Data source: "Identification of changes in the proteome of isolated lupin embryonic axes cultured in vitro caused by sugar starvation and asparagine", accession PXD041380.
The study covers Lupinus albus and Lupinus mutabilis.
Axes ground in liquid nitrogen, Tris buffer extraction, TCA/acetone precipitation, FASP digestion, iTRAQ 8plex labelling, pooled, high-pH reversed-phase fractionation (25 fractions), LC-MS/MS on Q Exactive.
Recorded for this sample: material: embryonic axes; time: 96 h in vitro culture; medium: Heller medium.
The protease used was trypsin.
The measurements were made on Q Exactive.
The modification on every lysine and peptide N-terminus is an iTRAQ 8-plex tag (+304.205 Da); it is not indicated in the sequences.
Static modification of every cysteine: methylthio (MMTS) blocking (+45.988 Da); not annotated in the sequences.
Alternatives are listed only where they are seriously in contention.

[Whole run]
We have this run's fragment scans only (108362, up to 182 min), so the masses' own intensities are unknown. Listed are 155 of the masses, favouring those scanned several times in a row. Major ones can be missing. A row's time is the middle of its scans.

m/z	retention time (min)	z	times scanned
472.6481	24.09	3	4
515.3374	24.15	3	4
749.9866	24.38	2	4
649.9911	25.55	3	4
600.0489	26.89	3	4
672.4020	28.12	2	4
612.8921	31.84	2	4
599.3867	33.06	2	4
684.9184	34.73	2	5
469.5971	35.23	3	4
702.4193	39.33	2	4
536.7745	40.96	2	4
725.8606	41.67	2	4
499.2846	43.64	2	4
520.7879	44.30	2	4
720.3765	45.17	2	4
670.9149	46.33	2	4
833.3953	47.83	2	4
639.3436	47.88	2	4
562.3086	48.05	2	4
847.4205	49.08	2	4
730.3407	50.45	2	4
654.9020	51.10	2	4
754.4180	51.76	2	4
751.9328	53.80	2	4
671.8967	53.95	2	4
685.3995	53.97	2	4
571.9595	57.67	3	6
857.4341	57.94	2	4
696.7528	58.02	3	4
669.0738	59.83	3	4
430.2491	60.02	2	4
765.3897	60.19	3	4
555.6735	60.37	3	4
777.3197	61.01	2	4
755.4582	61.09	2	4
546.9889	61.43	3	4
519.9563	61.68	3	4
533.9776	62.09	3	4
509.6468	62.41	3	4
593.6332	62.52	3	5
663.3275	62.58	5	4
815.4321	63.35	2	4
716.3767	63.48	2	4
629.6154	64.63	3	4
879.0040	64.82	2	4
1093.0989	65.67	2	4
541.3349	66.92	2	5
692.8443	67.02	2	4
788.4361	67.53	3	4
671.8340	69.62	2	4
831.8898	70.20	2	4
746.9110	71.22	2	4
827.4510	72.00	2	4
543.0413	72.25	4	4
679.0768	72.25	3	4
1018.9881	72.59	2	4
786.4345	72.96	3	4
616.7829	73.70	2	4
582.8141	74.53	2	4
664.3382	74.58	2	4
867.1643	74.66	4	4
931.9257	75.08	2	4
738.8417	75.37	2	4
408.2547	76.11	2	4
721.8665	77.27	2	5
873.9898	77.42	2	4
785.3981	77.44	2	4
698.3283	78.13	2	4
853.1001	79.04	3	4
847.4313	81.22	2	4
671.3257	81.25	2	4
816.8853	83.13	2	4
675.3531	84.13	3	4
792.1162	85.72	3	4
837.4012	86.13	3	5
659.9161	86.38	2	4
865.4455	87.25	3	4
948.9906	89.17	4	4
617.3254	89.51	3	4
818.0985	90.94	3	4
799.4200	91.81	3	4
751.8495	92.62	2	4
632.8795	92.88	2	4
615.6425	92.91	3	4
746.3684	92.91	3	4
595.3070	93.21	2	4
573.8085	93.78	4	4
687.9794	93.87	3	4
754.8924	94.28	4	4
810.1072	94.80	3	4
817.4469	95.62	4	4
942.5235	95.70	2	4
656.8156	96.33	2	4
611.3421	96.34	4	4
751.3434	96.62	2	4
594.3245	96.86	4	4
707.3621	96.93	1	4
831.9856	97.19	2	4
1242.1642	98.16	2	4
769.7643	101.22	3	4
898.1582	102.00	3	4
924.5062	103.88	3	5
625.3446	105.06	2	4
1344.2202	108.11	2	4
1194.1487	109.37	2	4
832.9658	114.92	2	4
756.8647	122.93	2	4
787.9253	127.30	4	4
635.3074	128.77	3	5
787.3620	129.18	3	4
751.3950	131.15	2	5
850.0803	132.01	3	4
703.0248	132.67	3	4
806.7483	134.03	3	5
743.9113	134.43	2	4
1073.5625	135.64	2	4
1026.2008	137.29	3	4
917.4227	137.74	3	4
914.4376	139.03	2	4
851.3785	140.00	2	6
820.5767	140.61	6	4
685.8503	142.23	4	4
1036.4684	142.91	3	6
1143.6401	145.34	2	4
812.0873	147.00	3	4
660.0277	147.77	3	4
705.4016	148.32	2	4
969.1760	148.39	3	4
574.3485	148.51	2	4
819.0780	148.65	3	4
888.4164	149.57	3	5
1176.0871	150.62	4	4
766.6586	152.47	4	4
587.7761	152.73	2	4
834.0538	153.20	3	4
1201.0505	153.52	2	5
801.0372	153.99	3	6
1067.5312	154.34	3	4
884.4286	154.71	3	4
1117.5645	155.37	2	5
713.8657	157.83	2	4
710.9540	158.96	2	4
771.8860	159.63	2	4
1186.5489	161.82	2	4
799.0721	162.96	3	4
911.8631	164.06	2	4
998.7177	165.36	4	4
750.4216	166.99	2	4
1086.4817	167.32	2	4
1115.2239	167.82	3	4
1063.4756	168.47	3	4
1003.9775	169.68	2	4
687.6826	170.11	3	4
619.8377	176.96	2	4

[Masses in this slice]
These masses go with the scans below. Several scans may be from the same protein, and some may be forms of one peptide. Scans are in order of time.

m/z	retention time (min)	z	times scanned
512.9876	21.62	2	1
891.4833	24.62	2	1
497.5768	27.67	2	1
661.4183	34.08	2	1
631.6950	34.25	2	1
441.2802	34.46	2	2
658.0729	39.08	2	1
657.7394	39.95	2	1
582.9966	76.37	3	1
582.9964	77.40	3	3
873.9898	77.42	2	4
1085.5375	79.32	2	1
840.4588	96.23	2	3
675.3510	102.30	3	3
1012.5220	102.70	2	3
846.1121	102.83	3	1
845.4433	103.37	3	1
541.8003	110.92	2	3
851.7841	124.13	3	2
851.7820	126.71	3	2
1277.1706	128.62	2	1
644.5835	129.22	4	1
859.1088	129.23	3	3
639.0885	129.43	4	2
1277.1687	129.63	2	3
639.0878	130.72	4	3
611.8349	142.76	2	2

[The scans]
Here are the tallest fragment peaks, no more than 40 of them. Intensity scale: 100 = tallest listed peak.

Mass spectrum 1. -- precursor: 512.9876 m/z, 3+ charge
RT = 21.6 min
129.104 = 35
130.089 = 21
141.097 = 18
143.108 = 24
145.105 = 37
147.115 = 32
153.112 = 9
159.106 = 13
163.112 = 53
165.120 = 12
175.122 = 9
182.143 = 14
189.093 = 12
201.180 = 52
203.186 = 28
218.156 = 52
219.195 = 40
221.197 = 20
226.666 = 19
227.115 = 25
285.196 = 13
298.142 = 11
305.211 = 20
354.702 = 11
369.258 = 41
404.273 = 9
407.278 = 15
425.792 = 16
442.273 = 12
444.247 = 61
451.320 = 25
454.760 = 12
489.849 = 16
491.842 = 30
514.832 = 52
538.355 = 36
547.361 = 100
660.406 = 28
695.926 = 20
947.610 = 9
Peptide call: not identified

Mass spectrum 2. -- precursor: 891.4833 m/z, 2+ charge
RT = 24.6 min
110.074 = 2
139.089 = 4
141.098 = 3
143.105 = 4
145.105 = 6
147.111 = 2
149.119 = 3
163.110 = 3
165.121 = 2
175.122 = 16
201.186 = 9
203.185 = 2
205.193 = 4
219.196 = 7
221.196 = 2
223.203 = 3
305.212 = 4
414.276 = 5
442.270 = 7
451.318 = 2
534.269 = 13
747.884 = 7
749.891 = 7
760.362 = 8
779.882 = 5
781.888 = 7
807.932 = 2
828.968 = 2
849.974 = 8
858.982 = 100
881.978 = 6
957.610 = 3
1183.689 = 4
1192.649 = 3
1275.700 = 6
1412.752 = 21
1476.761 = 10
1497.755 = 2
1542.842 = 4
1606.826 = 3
Peptide call: HM[+15.9949]KPEPFDR as its M+1 isotope 99%
What each peak is: H immonium 110.074; y_1 175.122; cleaved tag 305.212; a_1 414.276; b_1 442.270; y_4 534.269; y_6 760.362; precursor-CH4SO^2+ 858.982; precursor-H2O^2+ 881.978; b_3-CH4SO 957.610; y_7 1192.649; y_8-CH4SO 1275.700; b_8-CH4SO 1542.842; b_8 1606.826

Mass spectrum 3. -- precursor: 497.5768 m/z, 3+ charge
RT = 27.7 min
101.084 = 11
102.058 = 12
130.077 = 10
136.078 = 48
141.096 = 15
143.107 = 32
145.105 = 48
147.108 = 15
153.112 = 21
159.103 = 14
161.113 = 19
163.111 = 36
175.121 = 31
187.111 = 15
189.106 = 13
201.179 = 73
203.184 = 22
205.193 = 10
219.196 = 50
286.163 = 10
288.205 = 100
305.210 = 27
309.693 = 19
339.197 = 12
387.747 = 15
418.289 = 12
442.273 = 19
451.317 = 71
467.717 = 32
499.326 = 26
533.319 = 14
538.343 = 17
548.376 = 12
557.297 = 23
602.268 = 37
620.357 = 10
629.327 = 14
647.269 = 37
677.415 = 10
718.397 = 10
Peptide call: HDCRPEDLR 99%
What each peak is: y_1 175.121; y_2 288.205; b_1 442.273; y_7^2+ 467.717; b_2 557.297; b_7^2+ 602.268; y_5 629.327

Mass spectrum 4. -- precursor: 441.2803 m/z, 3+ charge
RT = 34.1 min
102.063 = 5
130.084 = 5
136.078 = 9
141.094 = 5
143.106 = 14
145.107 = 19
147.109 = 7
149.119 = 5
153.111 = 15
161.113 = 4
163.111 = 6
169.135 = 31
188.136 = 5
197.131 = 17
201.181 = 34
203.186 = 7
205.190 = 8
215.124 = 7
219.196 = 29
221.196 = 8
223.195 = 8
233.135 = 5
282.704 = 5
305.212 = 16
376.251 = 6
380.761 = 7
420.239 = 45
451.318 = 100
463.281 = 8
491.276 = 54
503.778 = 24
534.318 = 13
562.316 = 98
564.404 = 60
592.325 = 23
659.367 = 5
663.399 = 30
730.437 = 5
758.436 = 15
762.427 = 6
Peptide call: DAAPVIK 99%
What each peak is: y_2^2+ 282.704; cleaved tag 305.212; y_4^2+ 380.761; b_1 420.239; y_1 451.318; a_2 463.281; b_2 491.276; a_3 534.318; b_3 562.316; y_2 564.404; b_4 659.367; a_5 730.437; b_5 758.436

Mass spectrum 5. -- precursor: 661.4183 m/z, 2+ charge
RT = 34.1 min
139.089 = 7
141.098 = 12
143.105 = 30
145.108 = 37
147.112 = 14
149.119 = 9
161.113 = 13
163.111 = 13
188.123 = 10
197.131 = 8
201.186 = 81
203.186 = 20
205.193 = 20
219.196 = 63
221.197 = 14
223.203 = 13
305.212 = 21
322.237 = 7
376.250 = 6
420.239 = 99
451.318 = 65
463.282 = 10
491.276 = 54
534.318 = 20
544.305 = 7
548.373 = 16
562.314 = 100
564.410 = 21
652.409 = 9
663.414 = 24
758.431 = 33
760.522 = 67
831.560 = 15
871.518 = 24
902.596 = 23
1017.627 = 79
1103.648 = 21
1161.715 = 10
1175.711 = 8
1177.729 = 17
Same neutral mass as scan 4, in a different charge state and at about the same time. Shared peaks include that scan's b_1, b_2, b_3, b_5 and y_1.
Peptide call: DAAPVIK 98%
What each peak is: cleaved tag 305.212; b_1 420.239; y_1 451.318; a_2 463.282; b_2 491.276; a_3 534.318; b_3-H2O 544.305; b_3 562.314; precursor-H2O^2+ 652.409; b_5 758.431; y_4 760.522; y_5 831.560; b_6 871.518; y_6 902.596

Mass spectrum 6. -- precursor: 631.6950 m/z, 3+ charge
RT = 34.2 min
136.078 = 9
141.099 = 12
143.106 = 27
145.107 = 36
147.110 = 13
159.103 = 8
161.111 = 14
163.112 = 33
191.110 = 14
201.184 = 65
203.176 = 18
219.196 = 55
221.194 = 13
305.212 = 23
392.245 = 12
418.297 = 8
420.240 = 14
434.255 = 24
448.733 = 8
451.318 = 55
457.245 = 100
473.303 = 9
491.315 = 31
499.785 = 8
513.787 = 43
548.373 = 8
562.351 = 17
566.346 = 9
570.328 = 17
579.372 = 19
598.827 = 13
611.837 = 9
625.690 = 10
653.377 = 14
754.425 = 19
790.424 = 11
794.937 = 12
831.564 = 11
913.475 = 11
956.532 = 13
Peptide call: RHAEDLLTSDK 99%
What each peak is: cleaved tag 305.212; y_5^2+ 434.255; b_5-NH3^2+ 448.733; y_1 451.318; b_5^2+ 457.245; b_6^2+ 513.787; y_2 566.346; b_7^2+ 570.328; precursor-H2O^3+ 625.690; y_3 653.377; y_4 754.425; b_5 913.475

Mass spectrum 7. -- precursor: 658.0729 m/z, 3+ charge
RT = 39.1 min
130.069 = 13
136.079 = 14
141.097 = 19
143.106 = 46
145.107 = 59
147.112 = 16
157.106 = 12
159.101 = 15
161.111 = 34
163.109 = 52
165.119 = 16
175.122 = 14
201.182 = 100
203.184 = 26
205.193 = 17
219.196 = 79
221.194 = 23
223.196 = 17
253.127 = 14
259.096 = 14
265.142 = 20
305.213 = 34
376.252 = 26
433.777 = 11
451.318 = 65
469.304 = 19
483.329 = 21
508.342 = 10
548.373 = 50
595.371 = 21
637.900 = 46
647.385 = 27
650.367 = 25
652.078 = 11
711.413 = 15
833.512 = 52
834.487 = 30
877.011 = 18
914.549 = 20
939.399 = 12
Peptide call: KEAIQDQVK as its M+1 isotope 70%; none of these 30%
What each peak is: cleaved tag 305.213; b_2^2+ 433.777; y_1 451.318; b_3^2+ 469.304; b_6^2+ 647.385; b_7^2+ 711.413

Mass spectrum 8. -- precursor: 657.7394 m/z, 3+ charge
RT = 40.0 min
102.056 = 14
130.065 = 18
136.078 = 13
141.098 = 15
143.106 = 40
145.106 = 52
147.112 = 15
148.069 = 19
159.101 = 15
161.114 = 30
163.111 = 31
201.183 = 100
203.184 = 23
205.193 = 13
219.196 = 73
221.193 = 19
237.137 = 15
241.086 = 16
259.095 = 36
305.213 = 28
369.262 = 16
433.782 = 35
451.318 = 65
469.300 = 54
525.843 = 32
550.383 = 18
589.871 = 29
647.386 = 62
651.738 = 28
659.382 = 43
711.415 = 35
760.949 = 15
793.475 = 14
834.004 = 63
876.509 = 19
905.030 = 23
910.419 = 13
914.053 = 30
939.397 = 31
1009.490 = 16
Peptide call: KEAIQDQVK 99%
What each peak is: E immonium 102.056; cleaved tag 305.213; b_1^2+ 369.262; b_2^2+ 433.782; y_1 451.318; b_3^2+ 469.300; b_4^2+ 525.843; y_2 550.383; b_5^2+ 589.871; b_6^2+ 647.386; precursor-H2O^3+ 651.738; b_7^2+ 711.415; b_8^2+ 760.949; y_4 793.475

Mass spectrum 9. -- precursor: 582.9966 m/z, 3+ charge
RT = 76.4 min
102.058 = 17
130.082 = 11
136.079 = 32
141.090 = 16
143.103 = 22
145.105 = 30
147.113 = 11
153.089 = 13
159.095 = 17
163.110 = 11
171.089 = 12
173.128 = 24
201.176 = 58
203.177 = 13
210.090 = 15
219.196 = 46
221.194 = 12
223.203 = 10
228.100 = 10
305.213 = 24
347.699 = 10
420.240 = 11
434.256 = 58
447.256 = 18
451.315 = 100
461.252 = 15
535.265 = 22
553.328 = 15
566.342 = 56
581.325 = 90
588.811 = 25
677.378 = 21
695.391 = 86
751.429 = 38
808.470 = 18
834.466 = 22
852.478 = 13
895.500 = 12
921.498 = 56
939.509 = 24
Peptide call: EFLGTSIEDK 99%
What each peak is: cleaved tag 305.213; b_1 434.256; y_1 451.315; a_2 553.328; y_2 566.342; b_2 581.325; y_3-H2O 677.378; y_3 695.391; b_4 751.429; y_4 808.470; b_5-H2O 834.466; b_5 852.478; y_5 895.500; b_6-H2O 921.498; b_6 939.509

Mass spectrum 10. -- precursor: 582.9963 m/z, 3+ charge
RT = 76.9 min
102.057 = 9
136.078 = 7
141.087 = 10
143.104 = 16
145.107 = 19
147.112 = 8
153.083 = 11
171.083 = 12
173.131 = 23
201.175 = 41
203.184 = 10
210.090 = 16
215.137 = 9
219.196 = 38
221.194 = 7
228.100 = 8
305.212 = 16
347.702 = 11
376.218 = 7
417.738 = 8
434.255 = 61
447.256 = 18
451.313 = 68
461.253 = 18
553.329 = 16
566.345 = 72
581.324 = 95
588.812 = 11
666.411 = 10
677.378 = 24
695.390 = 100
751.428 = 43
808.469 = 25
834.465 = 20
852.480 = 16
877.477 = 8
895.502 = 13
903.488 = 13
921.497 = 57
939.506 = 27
The same precursor as scan 9. Shared peaks include scan 9's b_4, b_5, b_6, y_1, y_2, y_3, y_4 and y_5.
Peptide call: EFLGTSIEDK 99%
What each peak is: cleaved tag 305.212; b_1 434.255; y_1 451.313; a_2 553.329; y_2 566.345; b_2 581.324; a_3 666.411; y_3-H2O 677.378; y_3 695.390; b_4 751.428; y_4 808.469; b_5-H2O 834.465; b_5 852.480; y_5 895.502; b_6-H2O 921.497; b_6 939.506

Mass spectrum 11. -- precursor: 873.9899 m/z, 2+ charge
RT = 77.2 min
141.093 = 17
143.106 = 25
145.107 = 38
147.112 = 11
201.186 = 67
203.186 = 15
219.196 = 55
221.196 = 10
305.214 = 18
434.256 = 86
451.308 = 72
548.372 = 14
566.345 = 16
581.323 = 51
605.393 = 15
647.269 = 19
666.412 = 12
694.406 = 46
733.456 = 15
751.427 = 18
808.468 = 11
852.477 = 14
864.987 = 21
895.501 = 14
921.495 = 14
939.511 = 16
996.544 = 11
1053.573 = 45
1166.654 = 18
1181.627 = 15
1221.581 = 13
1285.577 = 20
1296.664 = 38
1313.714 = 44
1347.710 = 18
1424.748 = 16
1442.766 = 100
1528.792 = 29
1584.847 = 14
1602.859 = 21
The same neutral mass as scan 10, at another charge and at about the same time. The peaks in common include scan 10's b_1, b_2, b_4, b_5, b_6, y_2, y_4 and y_5.
Peptide call: EFLGTSIEDK 99%
What each peak is: cleaved tag 305.214; b_1 434.256; y_2 566.345; b_2 581.323; a_3 666.412; b_3 694.406; b_4 751.427; y_4 808.468; b_5 852.477; precursor-H2O^2+ 864.987; y_5 895.501; b_6-H2O 921.495; b_6 939.511; y_6 996.544; y_7 1053.573; y_8 1166.654; b_8 1181.627; b_9 1296.664; y_9 1313.714

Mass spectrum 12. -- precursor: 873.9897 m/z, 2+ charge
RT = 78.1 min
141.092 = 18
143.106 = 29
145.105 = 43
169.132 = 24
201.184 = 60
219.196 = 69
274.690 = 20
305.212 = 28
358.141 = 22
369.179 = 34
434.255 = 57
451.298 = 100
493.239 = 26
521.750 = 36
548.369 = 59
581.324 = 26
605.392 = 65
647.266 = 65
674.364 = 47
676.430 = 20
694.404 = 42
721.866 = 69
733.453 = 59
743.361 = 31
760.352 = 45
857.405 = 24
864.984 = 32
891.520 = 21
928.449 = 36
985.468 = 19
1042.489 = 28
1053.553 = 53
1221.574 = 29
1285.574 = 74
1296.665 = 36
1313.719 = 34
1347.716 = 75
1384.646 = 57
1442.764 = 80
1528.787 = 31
The same precursor as scan 11. The peaks in common include that scan's b_1, b_2, b_3, b_9, y_7 and y_9.
Peptide call: EFLGTSIEDK 90%
What each peak is: cleaved tag 305.212; b_1 434.255; b_2 581.324; b_3 694.404; precursor-H2O^2+ 864.984; y_7 1053.553; b_9 1296.665; y_9 1313.719

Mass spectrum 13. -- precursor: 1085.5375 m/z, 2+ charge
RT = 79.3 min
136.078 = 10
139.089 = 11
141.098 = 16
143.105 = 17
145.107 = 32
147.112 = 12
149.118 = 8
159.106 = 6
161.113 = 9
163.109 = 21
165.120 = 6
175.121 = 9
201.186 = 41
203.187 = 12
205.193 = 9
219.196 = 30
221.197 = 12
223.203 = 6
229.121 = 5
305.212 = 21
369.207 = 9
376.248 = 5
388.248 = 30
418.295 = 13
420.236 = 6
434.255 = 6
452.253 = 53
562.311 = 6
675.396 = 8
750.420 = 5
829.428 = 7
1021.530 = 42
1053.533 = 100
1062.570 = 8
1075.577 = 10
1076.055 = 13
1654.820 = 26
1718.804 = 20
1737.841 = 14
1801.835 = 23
Peptide call: no confident match

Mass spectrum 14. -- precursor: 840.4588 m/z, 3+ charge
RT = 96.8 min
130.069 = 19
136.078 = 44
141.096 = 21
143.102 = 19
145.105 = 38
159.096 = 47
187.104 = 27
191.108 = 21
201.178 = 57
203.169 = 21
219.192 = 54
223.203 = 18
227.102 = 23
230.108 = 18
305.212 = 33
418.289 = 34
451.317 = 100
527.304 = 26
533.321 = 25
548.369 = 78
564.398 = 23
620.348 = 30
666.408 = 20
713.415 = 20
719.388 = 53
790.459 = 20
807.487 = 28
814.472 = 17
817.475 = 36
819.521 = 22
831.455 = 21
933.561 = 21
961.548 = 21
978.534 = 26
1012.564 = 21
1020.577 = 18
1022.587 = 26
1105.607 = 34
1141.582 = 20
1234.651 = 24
Peptide call: IGEDPPVDIWMADNLPK as its M+1 isotope 80%; none of these 20%
What each peak is: cleaved tag 305.212; b_1 418.289; y_1 451.317; y_2 548.369; b_4 719.388; y_6 961.548; b_7 1012.564

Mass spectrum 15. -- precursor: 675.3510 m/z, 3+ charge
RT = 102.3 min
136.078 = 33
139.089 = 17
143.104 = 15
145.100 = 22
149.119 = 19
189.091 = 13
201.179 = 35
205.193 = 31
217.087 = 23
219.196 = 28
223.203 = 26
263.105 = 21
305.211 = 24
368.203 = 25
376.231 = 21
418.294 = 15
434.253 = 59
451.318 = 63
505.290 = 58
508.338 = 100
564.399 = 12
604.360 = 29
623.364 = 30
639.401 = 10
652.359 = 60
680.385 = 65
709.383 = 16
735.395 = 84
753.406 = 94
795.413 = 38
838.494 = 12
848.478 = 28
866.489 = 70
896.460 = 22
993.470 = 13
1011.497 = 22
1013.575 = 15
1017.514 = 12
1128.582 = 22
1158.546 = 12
Peptide call: EAFTLFDTDGDGK 99%
What each peak is: cleaved tag 305.211; b_1 434.253; y_1 451.318; b_2 505.290; y_2 508.338; y_3 623.364; b_3 652.359; y_4 680.385; b_4-H2O 735.395; b_4 753.406; y_5 795.413; a_5 838.494; b_5-H2O 848.478; b_5 866.489; y_6 896.460; y_7-H2O 993.470; b_7 1128.582; y_8 1158.546

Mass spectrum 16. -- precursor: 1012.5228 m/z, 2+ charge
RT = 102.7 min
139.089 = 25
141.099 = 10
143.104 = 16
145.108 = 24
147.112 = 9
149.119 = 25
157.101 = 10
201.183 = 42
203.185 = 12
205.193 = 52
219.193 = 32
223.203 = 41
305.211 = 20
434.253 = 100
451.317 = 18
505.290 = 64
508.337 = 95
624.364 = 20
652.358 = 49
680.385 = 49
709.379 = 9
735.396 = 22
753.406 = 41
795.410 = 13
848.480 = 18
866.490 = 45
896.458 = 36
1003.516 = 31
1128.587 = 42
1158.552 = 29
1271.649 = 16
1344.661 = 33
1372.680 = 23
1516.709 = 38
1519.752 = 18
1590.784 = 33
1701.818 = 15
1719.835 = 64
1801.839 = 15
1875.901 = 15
Same neutral mass as scan 15, in a different charge state and at about the same time. Shared peaks include scan 15's b_5, b_7, y_1, y_2, y_4, y_5, y_6 and y_8.
Peptide call: EAFTLFDTDGDGK 99%
What each peak is: cleaved tag 305.211; b_1 434.253; y_1 451.317; b_2 505.290; y_2 508.337; a_3 624.364; b_3 652.358; y_4 680.385; b_4-H2O 735.396; b_4 753.406; y_5 795.410; b_5-H2O 848.480; b_5 866.490; y_6 896.458; precursor-H2O^2+ 1003.516; b_7 1128.587; y_8 1158.552; b_9 1344.661; y_10 1372.680; b_11 1516.709; y_11 1519.752; y_12 1590.784

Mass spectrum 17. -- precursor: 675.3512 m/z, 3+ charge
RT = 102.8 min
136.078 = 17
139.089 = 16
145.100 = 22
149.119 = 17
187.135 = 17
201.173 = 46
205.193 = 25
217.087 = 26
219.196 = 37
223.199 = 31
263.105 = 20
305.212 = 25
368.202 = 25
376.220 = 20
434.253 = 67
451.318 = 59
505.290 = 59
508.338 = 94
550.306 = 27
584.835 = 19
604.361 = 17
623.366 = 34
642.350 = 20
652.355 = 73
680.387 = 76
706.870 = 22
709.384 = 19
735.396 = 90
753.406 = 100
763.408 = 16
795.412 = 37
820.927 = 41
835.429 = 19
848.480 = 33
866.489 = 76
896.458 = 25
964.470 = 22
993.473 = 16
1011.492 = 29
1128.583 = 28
The same precursor as scan 15. Shared peaks include that scan's b_5, b_7, y_1, y_2, y_3, y_4, y_5 and y_6.
Peptide call: EAFTLFDTDGDGK 99%
What each peak is: cleaved tag 305.212; b_1 434.253; y_1 451.318; b_2 505.290; y_2 508.338; y_3 623.366; b_3 652.355; y_4 680.387; b_4-H2O 735.396; b_4 753.406; y_5 795.412; b_5-H2O 848.480; b_5 866.489; y_6 896.458; y_7-H2O 993.473; y_7 1011.492; b_7 1128.583

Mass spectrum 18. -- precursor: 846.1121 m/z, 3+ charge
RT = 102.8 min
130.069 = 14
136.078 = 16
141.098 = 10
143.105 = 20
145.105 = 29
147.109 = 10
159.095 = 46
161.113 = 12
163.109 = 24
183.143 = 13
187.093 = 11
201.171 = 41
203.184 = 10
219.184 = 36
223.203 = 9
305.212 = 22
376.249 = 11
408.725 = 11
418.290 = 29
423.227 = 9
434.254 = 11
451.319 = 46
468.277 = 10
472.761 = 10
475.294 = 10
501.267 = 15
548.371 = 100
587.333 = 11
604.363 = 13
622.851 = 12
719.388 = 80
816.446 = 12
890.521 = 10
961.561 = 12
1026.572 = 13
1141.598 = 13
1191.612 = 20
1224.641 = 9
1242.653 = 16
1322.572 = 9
Peptide call: IGEDPPVDIWM[+15.9949]ADNLPK as its M+2 isotope 85%; none of these 15%
What each peak is: cleaved tag 305.212; b_1 418.290; y_1 451.319; y_2 548.371; b_3 604.363; b_4 719.388; b_5 816.446; y_5 890.521; y_6 961.561

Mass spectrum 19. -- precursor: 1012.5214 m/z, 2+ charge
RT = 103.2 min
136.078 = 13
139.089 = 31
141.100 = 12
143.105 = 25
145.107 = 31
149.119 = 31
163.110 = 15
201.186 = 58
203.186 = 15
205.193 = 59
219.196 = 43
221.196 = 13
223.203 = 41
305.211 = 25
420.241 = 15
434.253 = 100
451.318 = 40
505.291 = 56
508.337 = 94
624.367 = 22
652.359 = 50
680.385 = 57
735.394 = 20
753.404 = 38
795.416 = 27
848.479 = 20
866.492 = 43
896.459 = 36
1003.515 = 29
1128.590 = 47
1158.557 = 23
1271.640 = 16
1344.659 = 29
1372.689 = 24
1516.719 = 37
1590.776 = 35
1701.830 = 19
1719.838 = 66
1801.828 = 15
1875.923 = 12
Same precursor as scan 16. Shared peaks include that scan's y_1, y_2, y_4, y_5, y_6, y_8, y_10 and y_12.
Peptide call: EAFTLFDTDGDGK 99%
What each peak is: cleaved tag 305.211; b_1 434.253; y_1 451.318; b_2 505.291; y_2 508.337; a_3 624.367; b_3 652.359; y_4 680.385; b_4-H2O 735.394; b_4 753.404; y_5 795.416; b_5-H2O 848.479; b_5 866.492; y_6 896.459; precursor-H2O^2+ 1003.515; b_7 1128.590; y_8 1158.557; y_9 1271.640; b_9 1344.659; y_10 1372.689; b_11 1516.719; y_12 1590.776

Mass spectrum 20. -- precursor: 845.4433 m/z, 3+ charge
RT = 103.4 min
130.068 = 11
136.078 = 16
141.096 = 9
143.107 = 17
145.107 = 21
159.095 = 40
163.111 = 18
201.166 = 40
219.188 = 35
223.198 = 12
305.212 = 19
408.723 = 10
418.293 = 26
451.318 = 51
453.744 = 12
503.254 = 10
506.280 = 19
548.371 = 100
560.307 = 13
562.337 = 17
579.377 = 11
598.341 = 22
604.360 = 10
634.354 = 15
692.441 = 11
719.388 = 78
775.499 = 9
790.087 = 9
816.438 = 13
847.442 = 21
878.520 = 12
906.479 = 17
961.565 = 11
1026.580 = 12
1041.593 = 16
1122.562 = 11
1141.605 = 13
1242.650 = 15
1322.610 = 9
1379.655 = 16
Peptide call: IGEDPPVDIWM[+15.9949]ADNLPK 90%
What each peak is: cleaved tag 305.212; b_1 418.293; y_1 451.318; y_2 548.371; b_3 604.360; b_4 719.388; y_4 775.499; b_5 816.438; y_6 961.565
Looks chimeric with: TIDSNASEAEGIYNALEK/3 at m/z 845.11, with y_5 878.520; b_6 906.479; y_6 1041.593; b_8 1122.562; b_11 1379.655

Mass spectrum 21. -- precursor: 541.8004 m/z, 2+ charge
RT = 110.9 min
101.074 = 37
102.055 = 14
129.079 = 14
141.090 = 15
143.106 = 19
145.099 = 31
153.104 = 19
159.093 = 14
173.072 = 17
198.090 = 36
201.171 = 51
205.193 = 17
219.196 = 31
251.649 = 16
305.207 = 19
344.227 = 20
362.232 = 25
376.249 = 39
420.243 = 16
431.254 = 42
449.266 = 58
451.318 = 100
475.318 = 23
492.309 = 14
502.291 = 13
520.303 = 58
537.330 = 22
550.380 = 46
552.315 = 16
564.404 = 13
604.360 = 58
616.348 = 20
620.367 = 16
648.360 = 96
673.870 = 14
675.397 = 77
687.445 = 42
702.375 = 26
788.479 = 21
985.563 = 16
Peptide call: unidentified

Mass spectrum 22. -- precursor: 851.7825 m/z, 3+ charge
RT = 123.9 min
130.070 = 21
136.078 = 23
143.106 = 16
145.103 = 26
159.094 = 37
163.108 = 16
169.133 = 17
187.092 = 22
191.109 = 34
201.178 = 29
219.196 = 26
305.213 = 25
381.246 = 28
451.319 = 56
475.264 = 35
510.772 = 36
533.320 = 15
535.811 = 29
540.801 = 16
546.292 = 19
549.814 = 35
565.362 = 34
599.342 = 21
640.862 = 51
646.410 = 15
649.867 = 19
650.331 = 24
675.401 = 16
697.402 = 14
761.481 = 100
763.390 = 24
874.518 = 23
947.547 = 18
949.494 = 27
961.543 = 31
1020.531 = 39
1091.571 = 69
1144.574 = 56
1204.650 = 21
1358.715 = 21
Peptide call: TEDLWAALEEGSGEPVNK 99%
What each peak is: W immonium 159.094; cleaved tag 305.213; y_4^2+ 381.246; y_1 451.319; y_2 565.362; b_3 650.331; y_4 761.481; y_6 947.547; b_5 949.494; b_6 1020.531; b_7 1091.571; b_8 1204.650

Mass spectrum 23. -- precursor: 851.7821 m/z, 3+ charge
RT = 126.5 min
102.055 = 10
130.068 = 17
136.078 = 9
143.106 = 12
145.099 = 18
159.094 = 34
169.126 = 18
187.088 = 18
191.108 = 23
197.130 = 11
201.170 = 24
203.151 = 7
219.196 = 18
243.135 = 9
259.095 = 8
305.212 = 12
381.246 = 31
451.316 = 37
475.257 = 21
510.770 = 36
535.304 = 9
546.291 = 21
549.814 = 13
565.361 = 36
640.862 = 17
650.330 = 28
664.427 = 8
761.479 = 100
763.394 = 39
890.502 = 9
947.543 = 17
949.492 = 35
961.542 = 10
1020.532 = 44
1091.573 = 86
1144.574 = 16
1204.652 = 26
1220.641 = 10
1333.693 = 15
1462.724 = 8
The same precursor as scan 22, but 3 min later. Recurring here: scan 22's b_6, b_7, b_8, y_1, y_2, y_4, y_4^2+ and y_6.
Peptide call: TEDLWAALEEGSGEPVNK 99%
What each peak is: E immonium 102.055; W immonium 159.094; int LE 243.135; int EE 259.095; cleaved tag 305.212; y_4^2+ 381.246; y_1 451.316; b_2 535.304; y_2 565.361; b_3 650.330; y_3 664.427; y_4 761.479; y_6 947.543; b_5 949.492; b_6 1020.532; b_7 1091.573; b_8 1204.652; y_9 1220.641; b_9 1333.693; b_10 1462.724

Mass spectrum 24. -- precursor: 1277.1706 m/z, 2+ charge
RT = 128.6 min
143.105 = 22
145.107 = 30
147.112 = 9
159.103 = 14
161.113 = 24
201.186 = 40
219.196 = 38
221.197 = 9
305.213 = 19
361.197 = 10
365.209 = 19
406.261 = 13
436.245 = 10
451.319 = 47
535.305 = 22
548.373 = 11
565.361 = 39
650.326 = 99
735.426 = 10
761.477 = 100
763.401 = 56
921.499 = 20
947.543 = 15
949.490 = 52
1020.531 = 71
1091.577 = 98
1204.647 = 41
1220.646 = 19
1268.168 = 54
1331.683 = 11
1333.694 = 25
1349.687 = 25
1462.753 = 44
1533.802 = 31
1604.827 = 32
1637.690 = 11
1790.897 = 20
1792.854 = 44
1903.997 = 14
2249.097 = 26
The same neutral mass as scan 22, at another charge, but 5 min later. Recurring here: scan 22's b_5, b_6, b_7, b_8, y_1, y_2, y_4 and y_6.
Peptide call: TEDLWAALEEGSGEPVNK 99%
What each peak is: cleaved tag 305.213; b_1 406.261; y_1 451.319; b_2 535.305; y_2 565.361; b_3 650.326; y_4 761.477; b_4 763.401; a_5 921.499; y_6 947.543; b_5 949.490; b_6 1020.531; b_7 1091.577; b_8 1204.647; y_9 1220.646; precursor-H2O^2+ 1268.168; y_10-H2O 1331.683; b_9 1333.694; y_10 1349.687; b_10 1462.753; y_12 1533.802; y_13 1604.827; y_14 1790.897; b_14 1792.854; y_15 1903.997

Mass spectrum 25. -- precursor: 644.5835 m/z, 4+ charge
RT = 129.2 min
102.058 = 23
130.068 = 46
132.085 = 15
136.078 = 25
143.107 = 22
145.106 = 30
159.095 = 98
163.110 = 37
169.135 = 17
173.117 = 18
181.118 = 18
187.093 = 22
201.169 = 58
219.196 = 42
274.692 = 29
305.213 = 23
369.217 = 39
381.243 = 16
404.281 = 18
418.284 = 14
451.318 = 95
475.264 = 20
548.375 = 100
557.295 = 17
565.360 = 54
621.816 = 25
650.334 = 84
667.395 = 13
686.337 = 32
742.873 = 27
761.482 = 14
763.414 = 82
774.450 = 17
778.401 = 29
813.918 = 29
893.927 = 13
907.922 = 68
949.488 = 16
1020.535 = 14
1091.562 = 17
Relative to scan 24, the neutral mass is about 21.98 Da heavier. Shared peaks include that scan's b_3, b_4, b_5, b_6, b_7, y_1, y_2 and y_4.
Peptide call: TEDLWAALEEGSGEPVNK with a sodium ion in place of a proton (+21.982 Da); the site is not settled 90%
What each peak is: cleaved tag 305.213; y_4^2+ 381.243; y_1 451.318; y_2 565.360; y_9^2+ 621.816; b_3 650.334; y_10^2+ 686.337; y_11^2+ 742.873; y_4 761.482; b_4 763.414; y_12^2+ 778.401; y_13^2+ 813.918; b_5 949.488; b_6 1020.535; b_7 1091.562

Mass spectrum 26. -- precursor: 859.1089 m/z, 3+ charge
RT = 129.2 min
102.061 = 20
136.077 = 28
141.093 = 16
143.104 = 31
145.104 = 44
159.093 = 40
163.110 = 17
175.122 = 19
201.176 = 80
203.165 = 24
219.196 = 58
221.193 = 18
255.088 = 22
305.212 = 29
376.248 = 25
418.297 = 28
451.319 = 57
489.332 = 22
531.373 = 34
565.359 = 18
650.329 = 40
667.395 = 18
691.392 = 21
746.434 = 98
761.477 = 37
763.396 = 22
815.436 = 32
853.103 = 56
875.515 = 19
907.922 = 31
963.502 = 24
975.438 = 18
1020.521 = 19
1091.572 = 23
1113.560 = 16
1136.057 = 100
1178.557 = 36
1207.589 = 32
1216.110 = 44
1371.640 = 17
Peptide call: TEDLWAALEEGSGEPVNK and a sodium ion in place of a proton (+21.982 Da), position not fixed by the fragments 40%; none of these 60%
What each peak is: W immonium 159.093; cleaved tag 305.212; y_1 451.319; y_2 565.359; b_3 650.329; y_4 761.477; precursor-H2O^3+ 853.103; y_15^2+ 963.502; b_6 1020.521; b_7 1091.572; y_8 1113.560; y_10 1371.640

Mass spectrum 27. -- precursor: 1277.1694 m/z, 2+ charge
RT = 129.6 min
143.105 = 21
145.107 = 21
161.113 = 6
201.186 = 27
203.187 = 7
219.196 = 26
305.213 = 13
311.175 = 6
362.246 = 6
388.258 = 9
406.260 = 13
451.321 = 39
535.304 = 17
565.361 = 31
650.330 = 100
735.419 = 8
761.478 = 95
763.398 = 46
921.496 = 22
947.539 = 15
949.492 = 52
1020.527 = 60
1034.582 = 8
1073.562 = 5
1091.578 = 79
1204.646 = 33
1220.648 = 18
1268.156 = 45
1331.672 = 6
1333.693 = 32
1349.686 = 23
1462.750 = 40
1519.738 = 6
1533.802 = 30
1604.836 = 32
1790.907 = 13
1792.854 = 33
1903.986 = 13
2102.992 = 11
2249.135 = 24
The same neutral mass as scan 23, in a different charge state, but 3 min later. The peaks in common include scan 23's b_8, b_9, b_10, y_1, y_2, y_4, y_6 and y_9.
Peptide call: TEDLWAALEEGSGEPVNK 99%
What each peak is: cleaved tag 305.213; b_1 406.260; y_1 451.321; b_2 535.304; y_2 565.361; b_3 650.330; y_4 761.478; a_5 921.496; y_6 947.539; b_5 949.492; b_6 1020.527; y_7 1034.582; b_7-H2O 1073.562; b_7 1091.578; b_8 1204.646; y_9 1220.648; precursor-H2O^2+ 1268.156; y_10-H2O 1331.672; b_9 1333.693; y_10 1349.686; b_10 1462.750; b_11 1519.738; y_12 1533.802; y_13 1604.836; y_14 1790.907; b_14 1792.854; y_15 1903.986; b_17 2102.992

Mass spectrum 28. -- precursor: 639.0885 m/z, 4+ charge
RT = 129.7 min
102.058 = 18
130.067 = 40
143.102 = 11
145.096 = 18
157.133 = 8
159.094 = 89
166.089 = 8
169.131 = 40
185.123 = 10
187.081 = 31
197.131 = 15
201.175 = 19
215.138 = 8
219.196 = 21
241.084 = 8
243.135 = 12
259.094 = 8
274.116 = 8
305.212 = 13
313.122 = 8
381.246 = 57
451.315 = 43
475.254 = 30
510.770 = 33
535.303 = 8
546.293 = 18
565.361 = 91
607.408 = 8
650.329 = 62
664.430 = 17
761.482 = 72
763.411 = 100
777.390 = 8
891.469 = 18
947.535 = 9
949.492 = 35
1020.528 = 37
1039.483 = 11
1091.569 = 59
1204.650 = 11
The same neutral mass as scan 23, at another charge, but 3 min later. Shared peaks include that scan's b_6, b_7, b_8, y_1, y_2, y_3, y_4 and y_4^2+.
Peptide call: TEDLWAALEEGSGEPVNK 99%
What each peak is: W immonium 159.094; int LE-CO 215.138; int EE-H2O 241.084; int LE 243.135; int EE 259.094; cleaved tag 305.212; y_4^2+ 381.246; y_1 451.315; b_2 535.303; y_2 565.361; b_3 650.329; y_3 664.430; y_4 761.482; b_4 763.411; b_5 949.492; b_6 1020.528; b_7 1091.569; b_8 1204.650

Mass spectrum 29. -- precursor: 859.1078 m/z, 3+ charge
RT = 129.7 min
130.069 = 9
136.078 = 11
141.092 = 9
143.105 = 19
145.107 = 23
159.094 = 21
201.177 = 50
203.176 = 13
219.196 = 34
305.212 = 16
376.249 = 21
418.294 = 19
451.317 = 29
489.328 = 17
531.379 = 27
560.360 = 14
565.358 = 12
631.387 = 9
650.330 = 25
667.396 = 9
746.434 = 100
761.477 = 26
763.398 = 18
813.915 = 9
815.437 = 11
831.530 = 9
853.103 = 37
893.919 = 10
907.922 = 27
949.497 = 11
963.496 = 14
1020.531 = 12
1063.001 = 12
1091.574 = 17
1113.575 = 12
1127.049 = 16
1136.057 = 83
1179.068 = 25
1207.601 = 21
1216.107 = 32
Peptide call: TEDLWAALEEGSGEPVNK, carrying a sodium ion in place of a proton (+21.982 Da) at an undetermined site 40%; none of these 60%
What each peak is: W immonium 159.094; cleaved tag 305.212; y_1 451.317; y_2 565.358; b_3 650.330; y_4 761.477; y_13^2+ 813.915; precursor-H2O^3+ 853.103; b_5 949.497; y_15^2+ 963.496; b_6 1020.531; b_7 1091.574; y_8 1113.575

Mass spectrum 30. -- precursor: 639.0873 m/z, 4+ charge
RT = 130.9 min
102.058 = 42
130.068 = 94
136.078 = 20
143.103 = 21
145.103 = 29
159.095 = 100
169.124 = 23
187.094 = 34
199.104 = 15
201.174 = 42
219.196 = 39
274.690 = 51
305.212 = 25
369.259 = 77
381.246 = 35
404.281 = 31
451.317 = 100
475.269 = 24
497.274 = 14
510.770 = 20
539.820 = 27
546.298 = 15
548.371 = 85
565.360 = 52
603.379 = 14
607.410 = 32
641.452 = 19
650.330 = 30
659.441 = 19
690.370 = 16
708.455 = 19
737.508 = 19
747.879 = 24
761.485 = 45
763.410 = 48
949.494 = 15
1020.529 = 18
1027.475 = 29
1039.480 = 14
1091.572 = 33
Same neutral mass as scan 27, at another charge. Recurring here: that scan's b_3, b_5, b_6, b_7, y_1, y_2 and y_4.
Peptide call: TEDLWAALEEGSGEPVNK 99%
What each peak is: cleaved tag 305.212; y_4^2+ 381.246; y_1 451.317; y_8^2+ 546.298; y_2 565.360; b_3 650.330; y_4 761.485; b_4 763.410; b_5 949.494; b_6 1020.529; b_7 1091.572

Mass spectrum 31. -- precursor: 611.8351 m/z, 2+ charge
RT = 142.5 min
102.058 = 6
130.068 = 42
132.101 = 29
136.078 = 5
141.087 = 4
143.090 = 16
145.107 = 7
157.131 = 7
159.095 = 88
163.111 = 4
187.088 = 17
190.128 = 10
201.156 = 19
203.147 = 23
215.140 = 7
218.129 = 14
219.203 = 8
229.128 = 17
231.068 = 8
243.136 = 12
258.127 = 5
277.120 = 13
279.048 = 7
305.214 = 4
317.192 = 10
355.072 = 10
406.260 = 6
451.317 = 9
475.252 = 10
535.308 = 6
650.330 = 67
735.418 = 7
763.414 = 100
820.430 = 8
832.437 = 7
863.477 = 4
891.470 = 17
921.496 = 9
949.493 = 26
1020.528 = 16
Relative to scan 30, this peptide measures about 1330.66 Da lighter. The peaks in common include that scan's b_3, b_4, b_5 and b_6.
Peptide call: TEDLWAAL 99%
What each peak is: y_1 132.101; cleaved tag 305.214; b_1 406.260; b_2 535.308; b_3 650.330; a_4 735.418; b_4 763.414; a_5 921.496; b_5 949.493; b_6 1020.528

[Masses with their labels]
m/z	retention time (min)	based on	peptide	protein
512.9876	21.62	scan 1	unknown	-
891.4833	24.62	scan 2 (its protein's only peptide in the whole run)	HM[+15.9949]KPEPFDR as its M+1 isotope	Putative EF-hand domain pair protein (A0A6A4PAZ0) (rests on one peptide)
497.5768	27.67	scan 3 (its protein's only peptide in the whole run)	HDCRPEDLR	Putative RNA recognition motif domain-containing protein (A0A6A4N6K2) (rests on one peptide)
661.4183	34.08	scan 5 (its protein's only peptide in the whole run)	DAAPVIK	ATP-dependent (S)-NAD(P)H-hydrate dehydratase (A0A6A4P4S5) (rests on one peptide)
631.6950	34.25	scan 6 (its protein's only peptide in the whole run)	RHAEDLLTSDK	Putative tetratricopeptide-like helical domain-containing protein (A0A6A4NQ14) (rests on one peptide)
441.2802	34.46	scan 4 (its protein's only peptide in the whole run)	DAAPVIK	ATP-dependent (S)-NAD(P)H-hydrate dehydratase (A0A6A4P4S5) (rests on one peptide)
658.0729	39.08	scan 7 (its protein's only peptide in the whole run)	KEAIQDQVK as its M+1 isotope (uncertain)	Proton pump-interactor 1 (A0AAV1W2T9), if the peptide is right (rests on one peptide)
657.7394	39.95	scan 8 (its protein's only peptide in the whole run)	KEAIQDQVK	Proton pump-interactor 1 (A0AAV1W2T9) (rests on one peptide)
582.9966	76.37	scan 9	EFLGTSIEDK	Aminopeptidase (A0A6A5M0M8)
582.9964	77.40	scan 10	EFLGTSIEDK	Aminopeptidase (A0A6A5M0M8)
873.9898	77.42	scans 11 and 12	EFLGTSIEDK	Aminopeptidase (A0A6A5M0M8)
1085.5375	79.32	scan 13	unknown	-
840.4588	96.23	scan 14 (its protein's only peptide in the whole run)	IGEDPPVDIWMADNLPK as its M+1 isotope (uncertain)	Xaa-Pro aminopeptidase (A0AAV1WZ58), if the peptide is right (rests on one peptide)
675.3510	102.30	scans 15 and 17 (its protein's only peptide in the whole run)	EAFTLFDTDGDGK	Putative EF-hand domain pair protein (A0A6A4PAZ0) (rests on one peptide)
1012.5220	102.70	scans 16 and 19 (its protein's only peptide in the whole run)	EAFTLFDTDGDGK	Putative EF-hand domain pair protein (A0A6A4PAZ0) (rests on one peptide)
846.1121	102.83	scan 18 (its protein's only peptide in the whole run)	IGEDPPVDIWM[+15.9949]ADNLPK as its M+2 isotope	Xaa-Pro aminopeptidase (A0AAV1WZ58) (rests on one peptide)
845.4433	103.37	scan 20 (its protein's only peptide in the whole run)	IGEDPPVDIWM[+15.9949]ADNLPK	Xaa-Pro aminopeptidase (A0AAV1WZ58) (rests on one peptide)
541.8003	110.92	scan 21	unknown	-
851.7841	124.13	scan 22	TEDLWAALEEGSGEPVNK	Aminopeptidase (A0A6A5M0M8)
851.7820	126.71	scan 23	TEDLWAALEEGSGEPVNK	Aminopeptidase (A0A6A5M0M8)
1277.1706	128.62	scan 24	TEDLWAALEEGSGEPVNK	Aminopeptidase (A0A6A5M0M8)
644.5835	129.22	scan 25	TEDLWAALEEGSGEPVNK and a sodium ion in place of a proton (+21.982 Da), position not fixed by the fragments	Aminopeptidase (A0A6A5M0M8)
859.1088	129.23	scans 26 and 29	TEDLWAALEEGSGEPVNK plus a sodium ion in place of a proton (+21.982 Da), site not determined (only a guess)	Aminopeptidase (A0A6A5M0M8), if the peptide is right
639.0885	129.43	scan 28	TEDLWAALEEGSGEPVNK	Aminopeptidase (A0A6A5M0M8)
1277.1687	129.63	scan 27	TEDLWAALEEGSGEPVNK	Aminopeptidase (A0A6A5M0M8)
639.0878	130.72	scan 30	TEDLWAALEEGSGEPVNK	Aminopeptidase (A0A6A5M0M8)
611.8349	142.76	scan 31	TEDLWAAL	Aminopeptidase (A0A6A5M0M8)

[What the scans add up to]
- Scans 2, 15, 16, 17 and 19: 2 peptides of Putative EF-hand domain pair protein (Lalb_Chr16g0379781, A0A6A4PAZ0, Lupinus albus). These scans cover residues 15-27 and 74-82 of its 147 residues.
- Scans 9, 10, 11, 12, 22, 23, 24, 25, 27, 28, 30 and 31: 3 peptides of Aminopeptidase (Lalb_Chr23g0267911, A0A6A5M0M8, Lupinus albus). These scans cover residues 429-446 and 517-526 of its 875 residues. Scans 26 and 29 may belong here too.